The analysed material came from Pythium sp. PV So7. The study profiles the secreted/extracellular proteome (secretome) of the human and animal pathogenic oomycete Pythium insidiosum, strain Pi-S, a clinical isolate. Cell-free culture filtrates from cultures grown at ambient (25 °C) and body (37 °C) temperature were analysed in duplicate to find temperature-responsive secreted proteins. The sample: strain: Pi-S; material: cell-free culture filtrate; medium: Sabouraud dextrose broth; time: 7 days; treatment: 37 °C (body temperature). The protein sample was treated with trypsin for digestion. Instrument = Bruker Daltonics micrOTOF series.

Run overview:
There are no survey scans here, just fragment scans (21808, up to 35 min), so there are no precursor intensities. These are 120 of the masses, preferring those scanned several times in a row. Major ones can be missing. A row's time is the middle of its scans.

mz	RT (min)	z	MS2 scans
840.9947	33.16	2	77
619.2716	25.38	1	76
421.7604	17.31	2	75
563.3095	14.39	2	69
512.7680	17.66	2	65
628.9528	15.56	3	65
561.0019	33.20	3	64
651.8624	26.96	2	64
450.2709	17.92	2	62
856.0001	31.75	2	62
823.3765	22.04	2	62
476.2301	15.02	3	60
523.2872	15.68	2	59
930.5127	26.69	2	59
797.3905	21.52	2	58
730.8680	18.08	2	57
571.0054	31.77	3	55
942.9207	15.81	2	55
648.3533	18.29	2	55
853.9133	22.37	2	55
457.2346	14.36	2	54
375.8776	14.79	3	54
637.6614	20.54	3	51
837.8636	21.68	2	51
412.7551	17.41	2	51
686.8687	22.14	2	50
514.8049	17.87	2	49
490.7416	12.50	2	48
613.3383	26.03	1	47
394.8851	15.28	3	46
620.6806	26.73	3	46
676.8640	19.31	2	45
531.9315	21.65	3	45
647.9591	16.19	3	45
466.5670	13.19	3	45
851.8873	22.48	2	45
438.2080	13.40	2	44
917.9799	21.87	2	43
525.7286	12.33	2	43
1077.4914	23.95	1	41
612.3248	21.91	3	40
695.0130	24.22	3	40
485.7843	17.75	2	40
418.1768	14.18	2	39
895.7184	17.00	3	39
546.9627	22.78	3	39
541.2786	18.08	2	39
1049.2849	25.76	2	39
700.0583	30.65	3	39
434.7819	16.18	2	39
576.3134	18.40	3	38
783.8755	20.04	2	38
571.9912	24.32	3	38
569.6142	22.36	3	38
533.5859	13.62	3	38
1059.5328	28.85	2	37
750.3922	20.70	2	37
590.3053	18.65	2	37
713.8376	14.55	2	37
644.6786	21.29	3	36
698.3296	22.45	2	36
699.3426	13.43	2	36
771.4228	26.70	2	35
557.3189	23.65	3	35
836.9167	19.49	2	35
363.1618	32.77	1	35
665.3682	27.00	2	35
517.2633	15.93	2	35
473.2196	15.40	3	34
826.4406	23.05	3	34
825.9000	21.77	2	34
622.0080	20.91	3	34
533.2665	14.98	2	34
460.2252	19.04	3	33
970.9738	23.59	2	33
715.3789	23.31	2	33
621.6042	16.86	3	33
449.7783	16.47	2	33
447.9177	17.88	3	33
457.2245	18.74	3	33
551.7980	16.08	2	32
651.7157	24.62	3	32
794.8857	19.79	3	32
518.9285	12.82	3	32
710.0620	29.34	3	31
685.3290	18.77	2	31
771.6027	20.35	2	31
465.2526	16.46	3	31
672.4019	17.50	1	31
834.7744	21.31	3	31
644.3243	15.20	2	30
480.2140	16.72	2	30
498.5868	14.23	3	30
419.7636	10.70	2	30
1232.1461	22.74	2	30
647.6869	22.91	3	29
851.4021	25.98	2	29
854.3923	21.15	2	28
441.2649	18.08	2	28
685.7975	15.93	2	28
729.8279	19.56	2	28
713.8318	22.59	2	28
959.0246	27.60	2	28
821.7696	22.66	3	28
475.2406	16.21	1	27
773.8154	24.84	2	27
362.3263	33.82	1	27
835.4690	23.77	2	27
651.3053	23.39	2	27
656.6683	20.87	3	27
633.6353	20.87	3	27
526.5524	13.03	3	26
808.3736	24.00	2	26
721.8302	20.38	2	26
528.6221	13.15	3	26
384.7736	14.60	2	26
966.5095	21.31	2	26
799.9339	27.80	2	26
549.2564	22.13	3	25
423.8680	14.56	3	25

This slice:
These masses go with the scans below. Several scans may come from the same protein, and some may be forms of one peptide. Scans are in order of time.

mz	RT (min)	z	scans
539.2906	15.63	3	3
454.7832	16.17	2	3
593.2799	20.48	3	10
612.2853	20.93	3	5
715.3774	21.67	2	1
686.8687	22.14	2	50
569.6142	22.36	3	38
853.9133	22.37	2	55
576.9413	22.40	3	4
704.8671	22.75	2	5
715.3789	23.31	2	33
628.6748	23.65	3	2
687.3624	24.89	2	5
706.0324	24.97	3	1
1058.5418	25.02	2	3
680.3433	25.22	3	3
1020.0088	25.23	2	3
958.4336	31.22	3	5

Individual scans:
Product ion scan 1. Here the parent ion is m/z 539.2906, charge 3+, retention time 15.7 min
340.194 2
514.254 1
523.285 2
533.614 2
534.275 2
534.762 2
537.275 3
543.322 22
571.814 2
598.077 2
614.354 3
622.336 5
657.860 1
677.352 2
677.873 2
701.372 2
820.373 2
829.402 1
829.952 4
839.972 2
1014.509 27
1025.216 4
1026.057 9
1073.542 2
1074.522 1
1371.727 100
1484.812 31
Explained peaks: 543.322 [y5] | 614.354 [y6] | 1014.509 [y10] | 571.814 [y11++] | 622.336 [y12++] | 657.860 [y13++] | 1371.727 [y14] | 1484.812 [y15] | 1073.542 [b11] | 537.275 [b11++] | 677.352 [y14-H2O++] | 533.614 [precursor-NH3+++]
Best match: MLGATKPSESAPGTIR [0.99]

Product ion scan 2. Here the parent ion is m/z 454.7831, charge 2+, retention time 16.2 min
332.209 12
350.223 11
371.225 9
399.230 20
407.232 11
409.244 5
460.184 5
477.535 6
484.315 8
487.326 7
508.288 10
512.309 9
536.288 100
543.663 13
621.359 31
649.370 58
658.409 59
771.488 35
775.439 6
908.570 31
Explained peaks: 658.409 [y6] | 771.488 [y7] | 350.223 [b3] | 407.232 [b4] | 536.288 [b5] | 649.370 [b6] | 484.315 [y4-H2O] | 332.209 [b3-H2O] | 508.288 [a5]
Best match: HLVGEIIK [0.99]

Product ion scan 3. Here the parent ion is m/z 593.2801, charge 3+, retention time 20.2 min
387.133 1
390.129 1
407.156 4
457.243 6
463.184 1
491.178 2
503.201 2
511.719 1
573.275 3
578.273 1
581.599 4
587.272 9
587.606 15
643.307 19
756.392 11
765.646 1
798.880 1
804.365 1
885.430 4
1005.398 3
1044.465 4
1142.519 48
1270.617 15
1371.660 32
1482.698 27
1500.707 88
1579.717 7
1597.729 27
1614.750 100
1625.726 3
Explained peaks: 457.243 [y3] | 643.307 [y5] | 756.392 [y6] | 885.430 [y7] | 1142.519 [y9] | 1270.617 [y10] | 1371.660 [y11] | 1500.707 [y12] | 1614.750 [y13] | 407.156 [b3] | 511.719 [b8++] | 1482.698 [y12-H2O] | 1597.729 [y13-NH3] | 798.880 [y13-H2O++] | 390.129 [b3-NH3] | 491.178 [b4-NH3] | 1005.398 [b8-NH3] | 503.201 [b8-NH3++] | 587.272 [precursor-H2O+++] | 587.606 [precursor-NH3+++] | 387.133 [internal PC(+57.02)E]
Best match: YNETKPC(+57.02)ELADYFK [0.99]

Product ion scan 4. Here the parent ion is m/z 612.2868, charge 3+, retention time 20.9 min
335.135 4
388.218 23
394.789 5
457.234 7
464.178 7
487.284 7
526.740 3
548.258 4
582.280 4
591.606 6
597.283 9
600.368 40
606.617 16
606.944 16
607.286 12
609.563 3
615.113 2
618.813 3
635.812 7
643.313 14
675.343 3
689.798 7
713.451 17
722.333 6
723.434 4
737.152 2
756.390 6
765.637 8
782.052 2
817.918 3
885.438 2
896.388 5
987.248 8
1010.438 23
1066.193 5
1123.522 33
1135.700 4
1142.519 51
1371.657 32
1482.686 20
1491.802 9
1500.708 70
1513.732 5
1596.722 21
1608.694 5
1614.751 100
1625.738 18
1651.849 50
Against scan 3, this peptide measures about 57.02 Da heavier. Recurring here: scan 3's y5, y6, y7, y9, y11, y12 and y13. Moved by the same mass: that scan's b3 to 464.178.
Explained peaks: 643.313 [y5] | 756.390 [y6] | 885.438 [y7] | 1142.519 [y9] | 635.812 [y10++] | 1371.657 [y11] | 1500.708 [y12] | 1614.751 [y13] | 335.135 [b2] | 464.178 [b3] | 689.798 [b11++] | 1482.686 [y12-H2O] | 1596.722 [y13-H2O] | 606.617 [precursor-NH3+++]
Best match: (+57.02)-YNETKPC(+57.02)ELADYFK [0.85]

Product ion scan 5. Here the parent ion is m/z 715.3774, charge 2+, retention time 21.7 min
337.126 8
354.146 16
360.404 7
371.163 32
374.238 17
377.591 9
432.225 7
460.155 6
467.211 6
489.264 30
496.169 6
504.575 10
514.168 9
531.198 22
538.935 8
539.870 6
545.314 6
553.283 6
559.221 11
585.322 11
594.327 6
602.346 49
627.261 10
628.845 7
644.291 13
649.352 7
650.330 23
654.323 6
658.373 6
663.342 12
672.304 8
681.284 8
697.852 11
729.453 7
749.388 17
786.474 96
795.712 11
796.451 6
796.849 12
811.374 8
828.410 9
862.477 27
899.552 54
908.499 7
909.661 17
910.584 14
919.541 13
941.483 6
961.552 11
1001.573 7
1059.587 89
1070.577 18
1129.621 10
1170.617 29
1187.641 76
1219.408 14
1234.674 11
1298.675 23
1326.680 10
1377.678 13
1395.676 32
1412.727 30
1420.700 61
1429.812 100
Explained peaks: 374.238 [y3] | 489.264 [y4] | 602.346 [y5] | 786.474 [y7] | 899.552 [y8] | 1059.587 [y9] | 1187.641 [y10] | 594.327 [y10++] | 371.163 [b3] | 531.198 [b4] | 644.291 [b5] | 828.410 [b7] | 941.483 [b8] | 585.322 [y5-NH3] | 1170.617 [y10-NH3] | 1298.675 [y11-NH3] | 649.352 [y11-H2O++] | 354.146 [b3-NH3] | 514.168 [b4-NH3] | 627.261 [b5-NH3] | 811.374 [b7-NH3]
Best match: NQQC(+57.02)LALLDAVK(+57.02) [0.30]; NQQC(+57.02)LALLD(+57.02)AVK [0.25]

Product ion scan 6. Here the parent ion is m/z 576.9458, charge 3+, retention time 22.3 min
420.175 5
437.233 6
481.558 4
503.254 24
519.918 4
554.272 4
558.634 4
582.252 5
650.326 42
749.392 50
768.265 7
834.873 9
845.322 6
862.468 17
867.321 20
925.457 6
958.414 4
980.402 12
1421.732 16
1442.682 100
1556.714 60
Explained peaks: 503.254 [y4] | 650.326 [y5] | 749.392 [y6] | 862.468 [y7] | 1442.682 [y12] | 481.558 [y12+++] | 1556.714 [y13] | 768.265 [b7] | 867.321 [b8] | 980.402 [b9]
Best match: ATNPSDC(+57.02)VLVFNDVR with a sodium ion in place of a proton (+21.982 Da) (unlocalised) [0.90]

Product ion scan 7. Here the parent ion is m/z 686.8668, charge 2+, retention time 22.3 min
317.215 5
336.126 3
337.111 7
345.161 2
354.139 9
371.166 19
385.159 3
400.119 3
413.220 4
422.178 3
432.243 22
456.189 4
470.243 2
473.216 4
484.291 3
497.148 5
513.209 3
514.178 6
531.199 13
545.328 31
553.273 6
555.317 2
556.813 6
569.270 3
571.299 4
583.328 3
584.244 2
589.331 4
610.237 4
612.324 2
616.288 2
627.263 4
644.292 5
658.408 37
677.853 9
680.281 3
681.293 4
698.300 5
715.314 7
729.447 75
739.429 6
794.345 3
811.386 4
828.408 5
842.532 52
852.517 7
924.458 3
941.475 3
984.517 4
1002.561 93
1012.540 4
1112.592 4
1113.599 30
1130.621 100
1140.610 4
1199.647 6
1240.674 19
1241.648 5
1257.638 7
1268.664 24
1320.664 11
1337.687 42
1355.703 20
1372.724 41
Explained peaks: 317.215 [y3] | 432.243 [y4] | 545.328 [y5] | 658.408 [y6] | 729.447 [y7] | 842.532 [y8] | 1002.561 [y9] | 1130.621 [y10] | 371.166 [b3] | 531.199 [b4] | 715.314 [b6] | 828.408 [b7] | 941.475 [b8] | 1113.599 [y10-NH3] | 556.813 [y10-H2O++] | 1240.674 [y11-H2O] | 1241.648 [y11-NH3] | 354.139 [b3-NH3] | 514.178 [b4-NH3] | 627.263 [b5-NH3] | 698.300 [b6-NH3] | 811.386 [b7-NH3] | 924.458 [b8-NH3] | 677.853 [precursor-H2O++] | 1372.724 [precursor] | 345.161 [internal C(+57.02)LA] | 473.216 [internal QC(+57.02)LA]
Best match: NQQC(+57.02)LALLDAVK [0.99]

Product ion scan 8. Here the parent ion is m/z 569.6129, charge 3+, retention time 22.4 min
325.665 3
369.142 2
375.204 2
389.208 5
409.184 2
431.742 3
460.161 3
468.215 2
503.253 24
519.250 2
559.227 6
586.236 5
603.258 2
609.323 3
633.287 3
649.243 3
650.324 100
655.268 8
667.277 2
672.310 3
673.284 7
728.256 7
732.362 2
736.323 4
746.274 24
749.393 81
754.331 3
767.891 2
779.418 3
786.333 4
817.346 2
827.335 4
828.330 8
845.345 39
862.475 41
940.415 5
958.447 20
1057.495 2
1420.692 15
Relative to scan 6, this peptide measures about 22.00 Da lighter. The peaks in common include that scan's y4, y5, y6 and y7. Shifted by that mass: that scan's b7 to 746.274, y12 to 1420.692.
Explained peaks: 389.208 [y3] | 503.253 [y4] | 650.324 [y5] | 325.665 [y5++] | 749.393 [y6] | 375.204 [y6++] | 862.475 [y7] | 431.742 [y7++] | 1420.692 [y12] | 746.274 [b7] | 845.345 [b8] | 1057.495 [b10] | 732.362 [y6-NH3] | 728.256 [b7-H2O] | 827.335 [b8-H2O] | 940.415 [b9-H2O] | 817.346 [a8]
Best match: ATNPSDC(+57.02)VLVFNDVR [0.99]

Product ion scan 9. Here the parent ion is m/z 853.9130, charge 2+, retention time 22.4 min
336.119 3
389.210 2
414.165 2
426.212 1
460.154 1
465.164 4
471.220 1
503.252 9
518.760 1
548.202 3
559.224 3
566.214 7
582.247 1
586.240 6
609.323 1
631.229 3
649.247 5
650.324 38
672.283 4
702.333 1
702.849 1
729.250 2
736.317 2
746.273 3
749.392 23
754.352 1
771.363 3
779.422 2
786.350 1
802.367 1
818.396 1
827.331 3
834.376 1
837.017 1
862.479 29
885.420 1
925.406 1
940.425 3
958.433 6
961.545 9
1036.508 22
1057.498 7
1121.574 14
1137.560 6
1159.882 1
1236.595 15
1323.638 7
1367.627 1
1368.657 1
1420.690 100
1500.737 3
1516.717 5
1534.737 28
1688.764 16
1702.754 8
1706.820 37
The same neutral mass as scan 8, at another charge and at about the same time. The peaks in common include that scan's b7, b10, y3, y4, y5, y6, y7 and y12.
Explained peaks: 389.210 [y3] | 503.252 [y4] | 650.324 [y5] | 749.392 [y6] | 862.479 [y7] | 961.545 [y8] | 1121.574 [y9] | 1236.595 [y10] | 1323.638 [y11] | 1420.690 [y12] | 1534.737 [y13] | 818.396 [y14++] | 471.220 [b5] | 586.240 [b6] | 746.273 [b7] | 958.433 [b9] | 1057.498 [b10] | 702.333 [y12-NH3++] | 1516.717 [y13-H2O] | 729.250 [b7-NH3] | 827.331 [b8-H2O] | 940.425 [b9-H2O] | 1706.820 [precursor] | 414.165 [internal NPSD]
Best match: ATNPSDC(+57.02)VLVFNDVR [0.99]

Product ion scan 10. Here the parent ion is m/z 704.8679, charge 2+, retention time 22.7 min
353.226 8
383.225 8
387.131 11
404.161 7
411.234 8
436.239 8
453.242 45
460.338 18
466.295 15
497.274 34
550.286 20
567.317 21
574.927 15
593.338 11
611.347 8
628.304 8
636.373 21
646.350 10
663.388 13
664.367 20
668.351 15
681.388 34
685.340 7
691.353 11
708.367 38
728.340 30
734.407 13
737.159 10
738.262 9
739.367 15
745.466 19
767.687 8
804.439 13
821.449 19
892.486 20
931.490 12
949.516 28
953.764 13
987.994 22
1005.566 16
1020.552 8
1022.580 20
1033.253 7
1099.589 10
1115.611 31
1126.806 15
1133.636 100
Explained peaks: 404.161 [y3] | 728.340 [y6] | 466.295 [b5] | 681.388 [b7] | 892.486 [b9] | 1005.566 [b10] | 1133.636 [b11] | 387.131 [y3-NH3] | 663.388 [b7-H2O] | 664.367 [b7-NH3] | 1115.611 [b11-H2O] | 383.225 [internal PLAT] | 453.242 [internal PNLQ] | 497.274 [internal PLATN]
Best match: LAPLATNPNLQPC(+57.02) [0.75]

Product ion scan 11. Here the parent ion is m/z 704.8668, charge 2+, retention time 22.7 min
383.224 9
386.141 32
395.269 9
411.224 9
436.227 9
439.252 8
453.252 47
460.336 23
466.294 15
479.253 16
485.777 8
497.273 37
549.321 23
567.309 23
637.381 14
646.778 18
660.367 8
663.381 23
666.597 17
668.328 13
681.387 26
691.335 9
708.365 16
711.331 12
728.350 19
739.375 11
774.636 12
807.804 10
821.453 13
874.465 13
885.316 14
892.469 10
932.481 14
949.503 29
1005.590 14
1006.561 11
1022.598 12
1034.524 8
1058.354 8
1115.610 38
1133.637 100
Explained peaks: 728.350 [y6] | 395.269 [b4] | 466.294 [b5] | 681.387 [b7] | 1005.590 [b10] | 1133.637 [b11] | 711.331 [y6-NH3] | 663.381 [b7-H2O] | 874.465 [b9-H2O] | 1115.610 [b11-H2O] | 453.252 [internal PNLQ] | 497.273 [internal PLATN]
Best match: LAPLATNPNLQPC(+57.02) [0.55]

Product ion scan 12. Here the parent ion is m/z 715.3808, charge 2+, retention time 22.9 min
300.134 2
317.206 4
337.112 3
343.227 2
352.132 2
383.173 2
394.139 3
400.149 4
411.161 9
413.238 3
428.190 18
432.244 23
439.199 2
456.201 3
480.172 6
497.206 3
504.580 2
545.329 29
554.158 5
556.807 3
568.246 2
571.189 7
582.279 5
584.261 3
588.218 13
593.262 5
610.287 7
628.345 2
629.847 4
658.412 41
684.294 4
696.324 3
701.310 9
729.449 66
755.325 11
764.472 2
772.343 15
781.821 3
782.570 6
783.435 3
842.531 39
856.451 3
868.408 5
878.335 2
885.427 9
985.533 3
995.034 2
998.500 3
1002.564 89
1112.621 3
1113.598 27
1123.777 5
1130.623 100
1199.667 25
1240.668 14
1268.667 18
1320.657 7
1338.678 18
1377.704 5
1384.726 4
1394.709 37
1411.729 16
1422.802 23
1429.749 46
Relative to scan 7, this peptide measures about 57.03 Da heavier. The peaks in common include that scan's y4, y5, y6, y7, y8, y9 and y10. Shifted by that mass: that scan's b3 to 428.190, b4 to 588.218, b6 to 772.343, b7 to 885.427, b8 to 998.500.
Explained peaks: 432.244 [y4] | 545.329 [y5] | 658.412 [y6] | 729.449 [y7] | 842.531 [y8] | 1002.564 [y9] | 1130.623 [y10] | 629.847 [y11++] | 300.134 [b2] | 428.190 [b3] | 588.218 [b4] | 701.310 [b5] | 772.343 [b6] | 885.427 [b7] | 998.500 [b8] | 985.533 [y9-NH3] | 1112.621 [y10-H2O] | 1113.598 [y10-NH3] | 556.807 [y10-H2O++] | 1240.668 [y11-H2O] | 411.161 [b3-NH3] | 571.189 [b4-NH3] | 755.325 [b6-NH3] | 868.408 [b7-NH3] | 1429.749 [precursor] | 413.238 [internal ALLD]
Best match: (+57.02)-NQQC(+57.02)LALLDAVK [0.75]

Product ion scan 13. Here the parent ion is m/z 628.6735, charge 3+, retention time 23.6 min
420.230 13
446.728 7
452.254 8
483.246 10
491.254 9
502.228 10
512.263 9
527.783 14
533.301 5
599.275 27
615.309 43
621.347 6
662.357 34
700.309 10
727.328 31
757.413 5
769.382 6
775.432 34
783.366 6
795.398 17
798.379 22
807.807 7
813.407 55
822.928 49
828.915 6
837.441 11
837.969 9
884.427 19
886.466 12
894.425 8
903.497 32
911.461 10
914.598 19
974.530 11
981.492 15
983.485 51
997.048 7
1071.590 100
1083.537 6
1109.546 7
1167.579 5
Explained peaks: 420.230 [y3] | 662.357 [y5] | 775.432 [y6] | 903.497 [y7] | 974.530 [y8] | 1071.590 [y9] | 837.441 [y15++] | 452.254 [b5] | 615.309 [b6] | 813.407 [b8] | 981.492 [b10] | 1109.546 [b11] | 757.413 [y6-H2O] | 886.466 [y7-NH3] | 527.783 [y9-NH3++] | 828.915 [y15-NH3++] | 795.398 [b8-H2O] | 502.228 [internal PPSGY]
Best match: LPPSGYPTPAQLEIIC(+57.02)K [0.98]

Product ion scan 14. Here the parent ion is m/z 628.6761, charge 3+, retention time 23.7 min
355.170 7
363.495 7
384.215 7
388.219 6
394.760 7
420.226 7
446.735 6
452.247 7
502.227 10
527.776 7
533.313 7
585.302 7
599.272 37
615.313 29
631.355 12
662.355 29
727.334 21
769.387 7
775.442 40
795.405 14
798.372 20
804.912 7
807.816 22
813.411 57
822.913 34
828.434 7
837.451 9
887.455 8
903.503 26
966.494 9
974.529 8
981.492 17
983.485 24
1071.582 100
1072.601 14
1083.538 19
Same precursor as scan 13 and at about the same time. Shared peaks include scan 13's b8, b10, y3, y5, y6, y7, y8 and y9.
Explained peaks: 420.226 [y3] | 533.313 [y4] | 662.355 [y5] | 775.442 [y6] | 388.219 [y6++] | 903.503 [y7] | 974.529 [y8] | 1071.582 [y9] | 452.247 [b5] | 615.313 [b6] | 813.411 [b8] | 981.492 [b10] | 527.776 [y9-NH3++] | 828.434 [y15-H2O++] | 795.405 [b8-H2O] | 502.227 [internal PPSGY]
Best match: LPPSGYPTPAQLEIIC(+57.02)K [0.99]

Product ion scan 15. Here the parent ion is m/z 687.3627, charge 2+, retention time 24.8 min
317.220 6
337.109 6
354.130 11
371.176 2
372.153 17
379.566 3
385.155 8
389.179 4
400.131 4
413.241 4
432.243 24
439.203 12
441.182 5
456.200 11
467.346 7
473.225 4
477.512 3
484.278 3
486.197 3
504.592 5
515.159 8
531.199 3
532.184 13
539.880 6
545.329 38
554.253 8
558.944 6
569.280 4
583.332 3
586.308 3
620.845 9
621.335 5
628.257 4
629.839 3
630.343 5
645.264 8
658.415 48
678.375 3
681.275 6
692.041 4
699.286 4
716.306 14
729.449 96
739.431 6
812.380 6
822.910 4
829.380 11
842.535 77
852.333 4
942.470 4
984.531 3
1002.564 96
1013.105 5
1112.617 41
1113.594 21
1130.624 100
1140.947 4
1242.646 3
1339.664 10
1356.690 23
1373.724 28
Compared with scan 7, this peptide measures about 0.99 Da heavier. The peaks in common include that scan's y3, y4, y5, y6, y7, y8, y9 and y10. Moved by the same mass: that scan's b3 to 372.153, b4 to 532.184, b6 to 716.306, b8 to 942.470.
Explained peaks: 317.220 [y3] | 432.243 [y4] | 545.329 [y5] | 658.415 [y6] | 729.449 [y7] | 842.535 [y8] | 1002.564 [y9] | 1130.624 [y10] | 629.839 [y11++] | 372.153 [b3] | 532.184 [b4] | 645.264 [b5] | 716.306 [b6] | 829.380 [b7] | 942.470 [b8] | 1112.617 [y10-H2O] | 1113.594 [y10-NH3] | 620.845 [y11-H2O++] | 621.335 [y11-NH3++] | 515.159 [b4-NH3] | 699.286 [b6-NH3] | 413.241 [internal ALLD]
Best match: N(+0.98)QQC(+57.02)LALLDAVK [0.90]; NQ(+0.98)QC(+57.02)LALLDAVK [0.05]

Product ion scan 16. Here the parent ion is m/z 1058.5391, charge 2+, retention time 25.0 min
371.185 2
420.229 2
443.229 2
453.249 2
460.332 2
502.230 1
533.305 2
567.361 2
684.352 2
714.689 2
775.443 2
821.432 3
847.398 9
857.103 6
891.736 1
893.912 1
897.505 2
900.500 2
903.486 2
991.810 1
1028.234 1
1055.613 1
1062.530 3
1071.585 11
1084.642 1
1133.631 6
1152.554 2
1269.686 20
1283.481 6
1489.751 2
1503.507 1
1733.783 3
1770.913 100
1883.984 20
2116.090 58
Relative to scan 14, this peptide measures about 232.06 Da heavier. Recurring here: that scan's y3, y4, y6, y7 and y9.
Explained peaks: 420.229 [y3] | 533.305 [y4] | 775.443 [y6] | 903.486 [y7] | 1071.585 [y9] | 1269.686 [y11] | 1489.751 [y13] | 1770.913 [y16] | 1883.984 [y17] | 443.229 [b4] | 684.352 [b7] | 847.398 [b8] | 502.230 [internal PPSGY]
Best match: TMLPPSGYPTPAQLEIIC(+57.02)K [0.99]

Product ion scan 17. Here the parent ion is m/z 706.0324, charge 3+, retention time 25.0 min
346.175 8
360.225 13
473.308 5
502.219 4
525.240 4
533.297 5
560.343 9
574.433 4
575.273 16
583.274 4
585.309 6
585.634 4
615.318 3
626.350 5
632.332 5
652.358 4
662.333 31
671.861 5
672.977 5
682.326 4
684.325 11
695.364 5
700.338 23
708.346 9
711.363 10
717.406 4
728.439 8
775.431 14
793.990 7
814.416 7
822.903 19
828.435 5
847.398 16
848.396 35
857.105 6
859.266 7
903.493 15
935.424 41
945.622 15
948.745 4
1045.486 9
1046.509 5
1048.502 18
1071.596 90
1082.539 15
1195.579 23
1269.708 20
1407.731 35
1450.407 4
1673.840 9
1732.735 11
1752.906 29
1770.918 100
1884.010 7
Same neutral mass as scan 16, at another charge and at about the same time. The peaks in common include scan 16's b8, y6, y7, y9, y11, y16 and y17.
Explained peaks: 775.431 [y6] | 903.493 [y7] | 1071.596 [y9] | 1269.708 [y11] | 1673.840 [y15] | 1770.918 [y16] | 1884.010 [y17] | 346.175 [b3] | 847.398 [b8] | 1045.486 [b10] | 626.350 [y11-H2O++] | 828.435 [y15-H2O++] | 1752.906 [y16-H2O] | 1195.579 [b12-H2O]
Best match: TMLPPSGYPTPAQLEIIC(+57.02)K [0.85]

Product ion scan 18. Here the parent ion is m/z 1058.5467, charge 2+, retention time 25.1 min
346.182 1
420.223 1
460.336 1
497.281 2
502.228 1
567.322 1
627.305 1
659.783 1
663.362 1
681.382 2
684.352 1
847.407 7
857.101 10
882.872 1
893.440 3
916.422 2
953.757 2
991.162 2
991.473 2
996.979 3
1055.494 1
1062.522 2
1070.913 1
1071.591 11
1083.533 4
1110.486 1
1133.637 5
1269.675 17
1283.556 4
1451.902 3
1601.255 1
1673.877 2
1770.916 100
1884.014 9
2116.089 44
Same neutral mass as scan 17, in a different charge state and at about the same time. Shared peaks include that scan's b3, b8, y9, y16 and y17.
Explained peaks: 420.223 [y3] | 1071.591 [y9] | 1269.675 [y11] | 1673.877 [y15] | 1770.916 [y16] | 1884.014 [y17] | 346.182 [b3] | 627.305 [b6] | 684.352 [b7] | 847.407 [b8] | 2116.089 [precursor] | 502.228 [internal PPSGY]
Best match: TMLPPSGYPTPAQLEIIC(+57.02)K [0.90]

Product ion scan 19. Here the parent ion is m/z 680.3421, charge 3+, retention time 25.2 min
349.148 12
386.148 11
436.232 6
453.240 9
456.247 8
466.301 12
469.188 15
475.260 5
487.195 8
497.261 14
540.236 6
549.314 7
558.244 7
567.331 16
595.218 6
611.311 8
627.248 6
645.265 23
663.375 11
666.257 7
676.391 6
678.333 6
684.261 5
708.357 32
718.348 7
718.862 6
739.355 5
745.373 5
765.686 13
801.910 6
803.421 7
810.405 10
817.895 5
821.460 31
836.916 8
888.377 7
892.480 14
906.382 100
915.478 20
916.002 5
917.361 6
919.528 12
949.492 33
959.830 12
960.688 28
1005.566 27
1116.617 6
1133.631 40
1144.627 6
Explained peaks: 349.148 [y3] | 906.382 [y8] | 466.301 [b5] | 892.480 [b9] | 1005.566 [b10] | 1133.631 [b11] | 888.377 [y8-H2O] | 663.375 [b7-H2O] | 1116.617 [b11-NH3] | 386.148 [internal QPC(+57.02)] | 487.195 [internal PC(+57.02)QT] | 645.265 [internal PC(+57.02)QTAS]
Best match: LAPLATNPNLQPC(+57.02)QTASGW [0.90]

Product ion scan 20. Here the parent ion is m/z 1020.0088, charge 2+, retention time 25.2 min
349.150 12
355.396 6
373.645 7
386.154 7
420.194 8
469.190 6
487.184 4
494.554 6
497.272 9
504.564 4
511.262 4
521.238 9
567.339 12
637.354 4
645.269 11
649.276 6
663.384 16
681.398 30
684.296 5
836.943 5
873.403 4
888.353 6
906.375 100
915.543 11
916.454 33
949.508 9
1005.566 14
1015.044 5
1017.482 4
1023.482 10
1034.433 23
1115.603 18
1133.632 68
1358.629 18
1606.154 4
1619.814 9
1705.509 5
Same neutral mass as scan 19, in a different charge state and at about the same time. The peaks in common include scan 19's b10, b11, y3 and y8.
Explained peaks: 349.150 [y3] | 420.194 [y4] | 521.238 [y5] | 906.375 [y8] | 1034.433 [y9] | 1358.629 [y12] | 567.339 [b6] | 681.398 [b7] | 1005.566 [b10] | 1133.632 [b11] | 1619.814 [b15] | 888.353 [y8-H2O] | 663.384 [b7-H2O] | 1115.603 [b11-H2O] | 497.272 [internal PLATN] | 645.269 [internal PC(+57.02)QTAS]
Best match: LAPLATNPNLQPC(+57.02)QTASGW [0.90]

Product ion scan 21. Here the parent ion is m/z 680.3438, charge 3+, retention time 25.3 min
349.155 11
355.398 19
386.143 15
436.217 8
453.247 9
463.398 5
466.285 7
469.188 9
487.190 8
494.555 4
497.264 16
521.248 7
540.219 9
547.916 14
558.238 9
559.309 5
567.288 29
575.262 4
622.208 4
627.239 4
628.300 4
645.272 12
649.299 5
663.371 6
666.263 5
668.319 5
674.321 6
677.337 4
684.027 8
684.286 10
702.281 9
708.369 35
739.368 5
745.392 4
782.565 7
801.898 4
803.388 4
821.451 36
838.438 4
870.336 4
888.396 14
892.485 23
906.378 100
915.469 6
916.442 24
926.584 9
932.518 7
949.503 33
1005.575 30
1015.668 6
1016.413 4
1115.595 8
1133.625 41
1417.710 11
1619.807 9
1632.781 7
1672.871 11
The same precursor as scan 19 and at about the same time. Recurring here: that scan's b9, b10, b11, y3 and y8.
Explained peaks: 349.155 [y3] | 649.299 [y6] | 906.378 [y8] | 892.485 [b9] | 1005.575 [b10] | 1133.625 [b11] | 1619.807 [b15] | 1016.413 [y9-H2O] | 663.371 [b7-H2O] | 1672.871 [b16-H2O] | 453.247 [internal PNLQ] | 558.238 [internal PC(+57.02)QTA]
Best match: LAPLATNPNLQPC(+57.02)QTASGW [0.90]

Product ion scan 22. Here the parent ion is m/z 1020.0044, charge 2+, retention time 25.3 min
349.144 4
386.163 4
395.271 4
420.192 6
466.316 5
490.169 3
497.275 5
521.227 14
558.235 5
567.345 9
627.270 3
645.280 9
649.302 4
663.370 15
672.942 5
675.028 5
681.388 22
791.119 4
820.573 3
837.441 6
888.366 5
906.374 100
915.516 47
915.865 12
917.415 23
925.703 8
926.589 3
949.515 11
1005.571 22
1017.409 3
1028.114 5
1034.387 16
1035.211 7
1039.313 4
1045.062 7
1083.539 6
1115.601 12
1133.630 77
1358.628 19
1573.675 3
Same precursor as scan 20 and at about the same time. Shared peaks include scan 20's b7, b10, b11, y3, y4, y5, y8 and y12.
Explained peaks: 349.144 [y3] | 420.192 [y4] | 521.227 [y5] | 649.302 [y6] | 906.374 [y8] | 1358.628 [y12] | 1573.675 [y14] | 395.271 [b4] | 567.345 [b6] | 681.388 [b7] | 1005.571 [b10] | 1133.630 [b11] | 888.366 [y8-H2O] | 1017.409 [y9-NH3] | 663.370 [b7-H2O] | 1115.601 [b11-H2O] | 558.235 [internal PC(+57.02)QTA]
Best match: LAPLATNPNLQPC(+57.02)QTASGW [0.99]

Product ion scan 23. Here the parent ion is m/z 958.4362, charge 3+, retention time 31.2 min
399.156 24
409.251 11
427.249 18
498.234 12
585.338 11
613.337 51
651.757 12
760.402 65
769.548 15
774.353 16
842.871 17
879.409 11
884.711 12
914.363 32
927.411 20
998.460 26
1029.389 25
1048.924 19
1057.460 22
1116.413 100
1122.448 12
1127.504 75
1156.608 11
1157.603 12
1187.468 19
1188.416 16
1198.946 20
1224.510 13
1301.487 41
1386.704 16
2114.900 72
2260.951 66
Explained peaks: 399.156 [y3] | 498.234 [y4] | 1116.413 [y9] | 1187.468 [y10] | 1301.487 [y11] | 1057.460 [y18++] | 2260.951 [y19] | 427.249 [b4] | 613.337 [b5] | 760.402 [b6] | 1156.608 [b10] | 1386.704 [b12] | 1048.924 [y18-NH3++] | 1122.448 [y19-NH3++] | 409.251 [b4-H2O] | 585.338 [a5] | 1157.603 [b10 13C]
Best match: EIALWFPEGITEWNAN(+0.98)DDSWVHEN [0.85]

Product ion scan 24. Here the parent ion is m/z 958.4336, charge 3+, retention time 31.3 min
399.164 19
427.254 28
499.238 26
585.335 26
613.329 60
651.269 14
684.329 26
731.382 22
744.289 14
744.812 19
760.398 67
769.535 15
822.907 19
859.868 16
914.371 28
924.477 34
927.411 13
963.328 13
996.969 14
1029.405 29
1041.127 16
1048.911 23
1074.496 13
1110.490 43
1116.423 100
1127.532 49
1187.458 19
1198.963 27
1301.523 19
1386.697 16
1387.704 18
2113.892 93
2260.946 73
Same precursor as scan 23 and at about the same time. Recurring here: scan 23's b4, b5, b6, b12, y3, y9, y10 and y19.
Explained peaks: 399.164 [y3] | 1116.423 [y9] | 1187.458 [y10] | 1301.523 [y11] | 744.289 [y12++] | 2113.892 [y18] | 2260.946 [y19] | 427.254 [b4] | 613.329 [b5] | 760.398 [b6] | 1386.697 [b12] | 1048.911 [y18-NH3++] | 1387.704 [b12 13C]
Best match: EIALWFPEGITEWNAN(+0.98)DDSWVHEN [0.80]; EIALWFPEGITEWNANDDSWVHEN(+0.98) [0.05]

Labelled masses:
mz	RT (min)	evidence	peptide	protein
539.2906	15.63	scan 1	MLGATKPSESAPGTIR	Nucleoside diphosphate kinase (A0AAD5M1Z1)
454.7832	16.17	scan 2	HLVGEIIK	Nucleoside diphosphate kinase (A0AAD5M1Z1)
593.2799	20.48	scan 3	YNETKPC(+57.02)ELADYFK	ELI025
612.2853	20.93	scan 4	(+57.02)-YNETKPC(+57.02)ELADYFK	ELI025
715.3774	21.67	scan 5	NQQC(+57.02)LALLDAVK(+57.02) (only a guess)	ELI025, if the peptide is right
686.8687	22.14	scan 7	NQQC(+57.02)LALLDAVK	ELI025
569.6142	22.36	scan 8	ATNPSDC(+57.02)VLVFNDVR	ELI025
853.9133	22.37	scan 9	ATNPSDC(+57.02)VLVFNDVR	ELI025
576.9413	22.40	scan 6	ATNPSDC(+57.02)VLVFNDVR, carrying a sodium ion in place of a proton (+21.982 Da) at an undetermined site	ELI025
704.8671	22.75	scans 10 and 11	LAPLATNPNLQPC(+57.02) (uncertain)	ELI025, if the peptide is right
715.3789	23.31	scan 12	(+57.02)-NQQC(+57.02)LALLDAVK (uncertain)	ELI025, if the peptide is right
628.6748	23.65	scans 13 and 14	LPPSGYPTPAQLEIIC(+57.02)K	ELI025
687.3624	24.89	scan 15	N(+0.98)QQC(+57.02)LALLDAVK (site uncertain)	ELI025
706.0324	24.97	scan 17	TMLPPSGYPTPAQLEIIC(+57.02)K	ELI025
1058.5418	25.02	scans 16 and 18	TMLPPSGYPTPAQLEIIC(+57.02)K	ELI025
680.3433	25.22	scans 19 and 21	LAPLATNPNLQPC(+57.02)QTASGW	ELI025
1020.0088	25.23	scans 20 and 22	LAPLATNPNLQPC(+57.02)QTASGW	ELI025
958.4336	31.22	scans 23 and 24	EIALWFPEGITEWNAN(+0.98)DDSWVHEN	Nucleoside diphosphate kinase (A0AAD5M1Z1)

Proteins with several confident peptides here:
- Scans 1, 2, 23 and 24: 3 peptides of Nucleoside diphosphate kinase (P43SY_001536, A0AAD5M1Z1, Pythium insidiosum). These scans cover residues 18-25, 89-104 and 128-151 of its 151 residues.
- Scans 3, 4, 6, 7, 8, 9, 13, 14, 15, 16, 17, 18, 19, 20, 21 and 22: 6 peptides of Elicitin (ELI025, A0A0E4BYN6, Pythium insidiosum). These scans cover residues 21-99 of its 112 residues. Scans 5, 10, 11 and 12 may belong here too.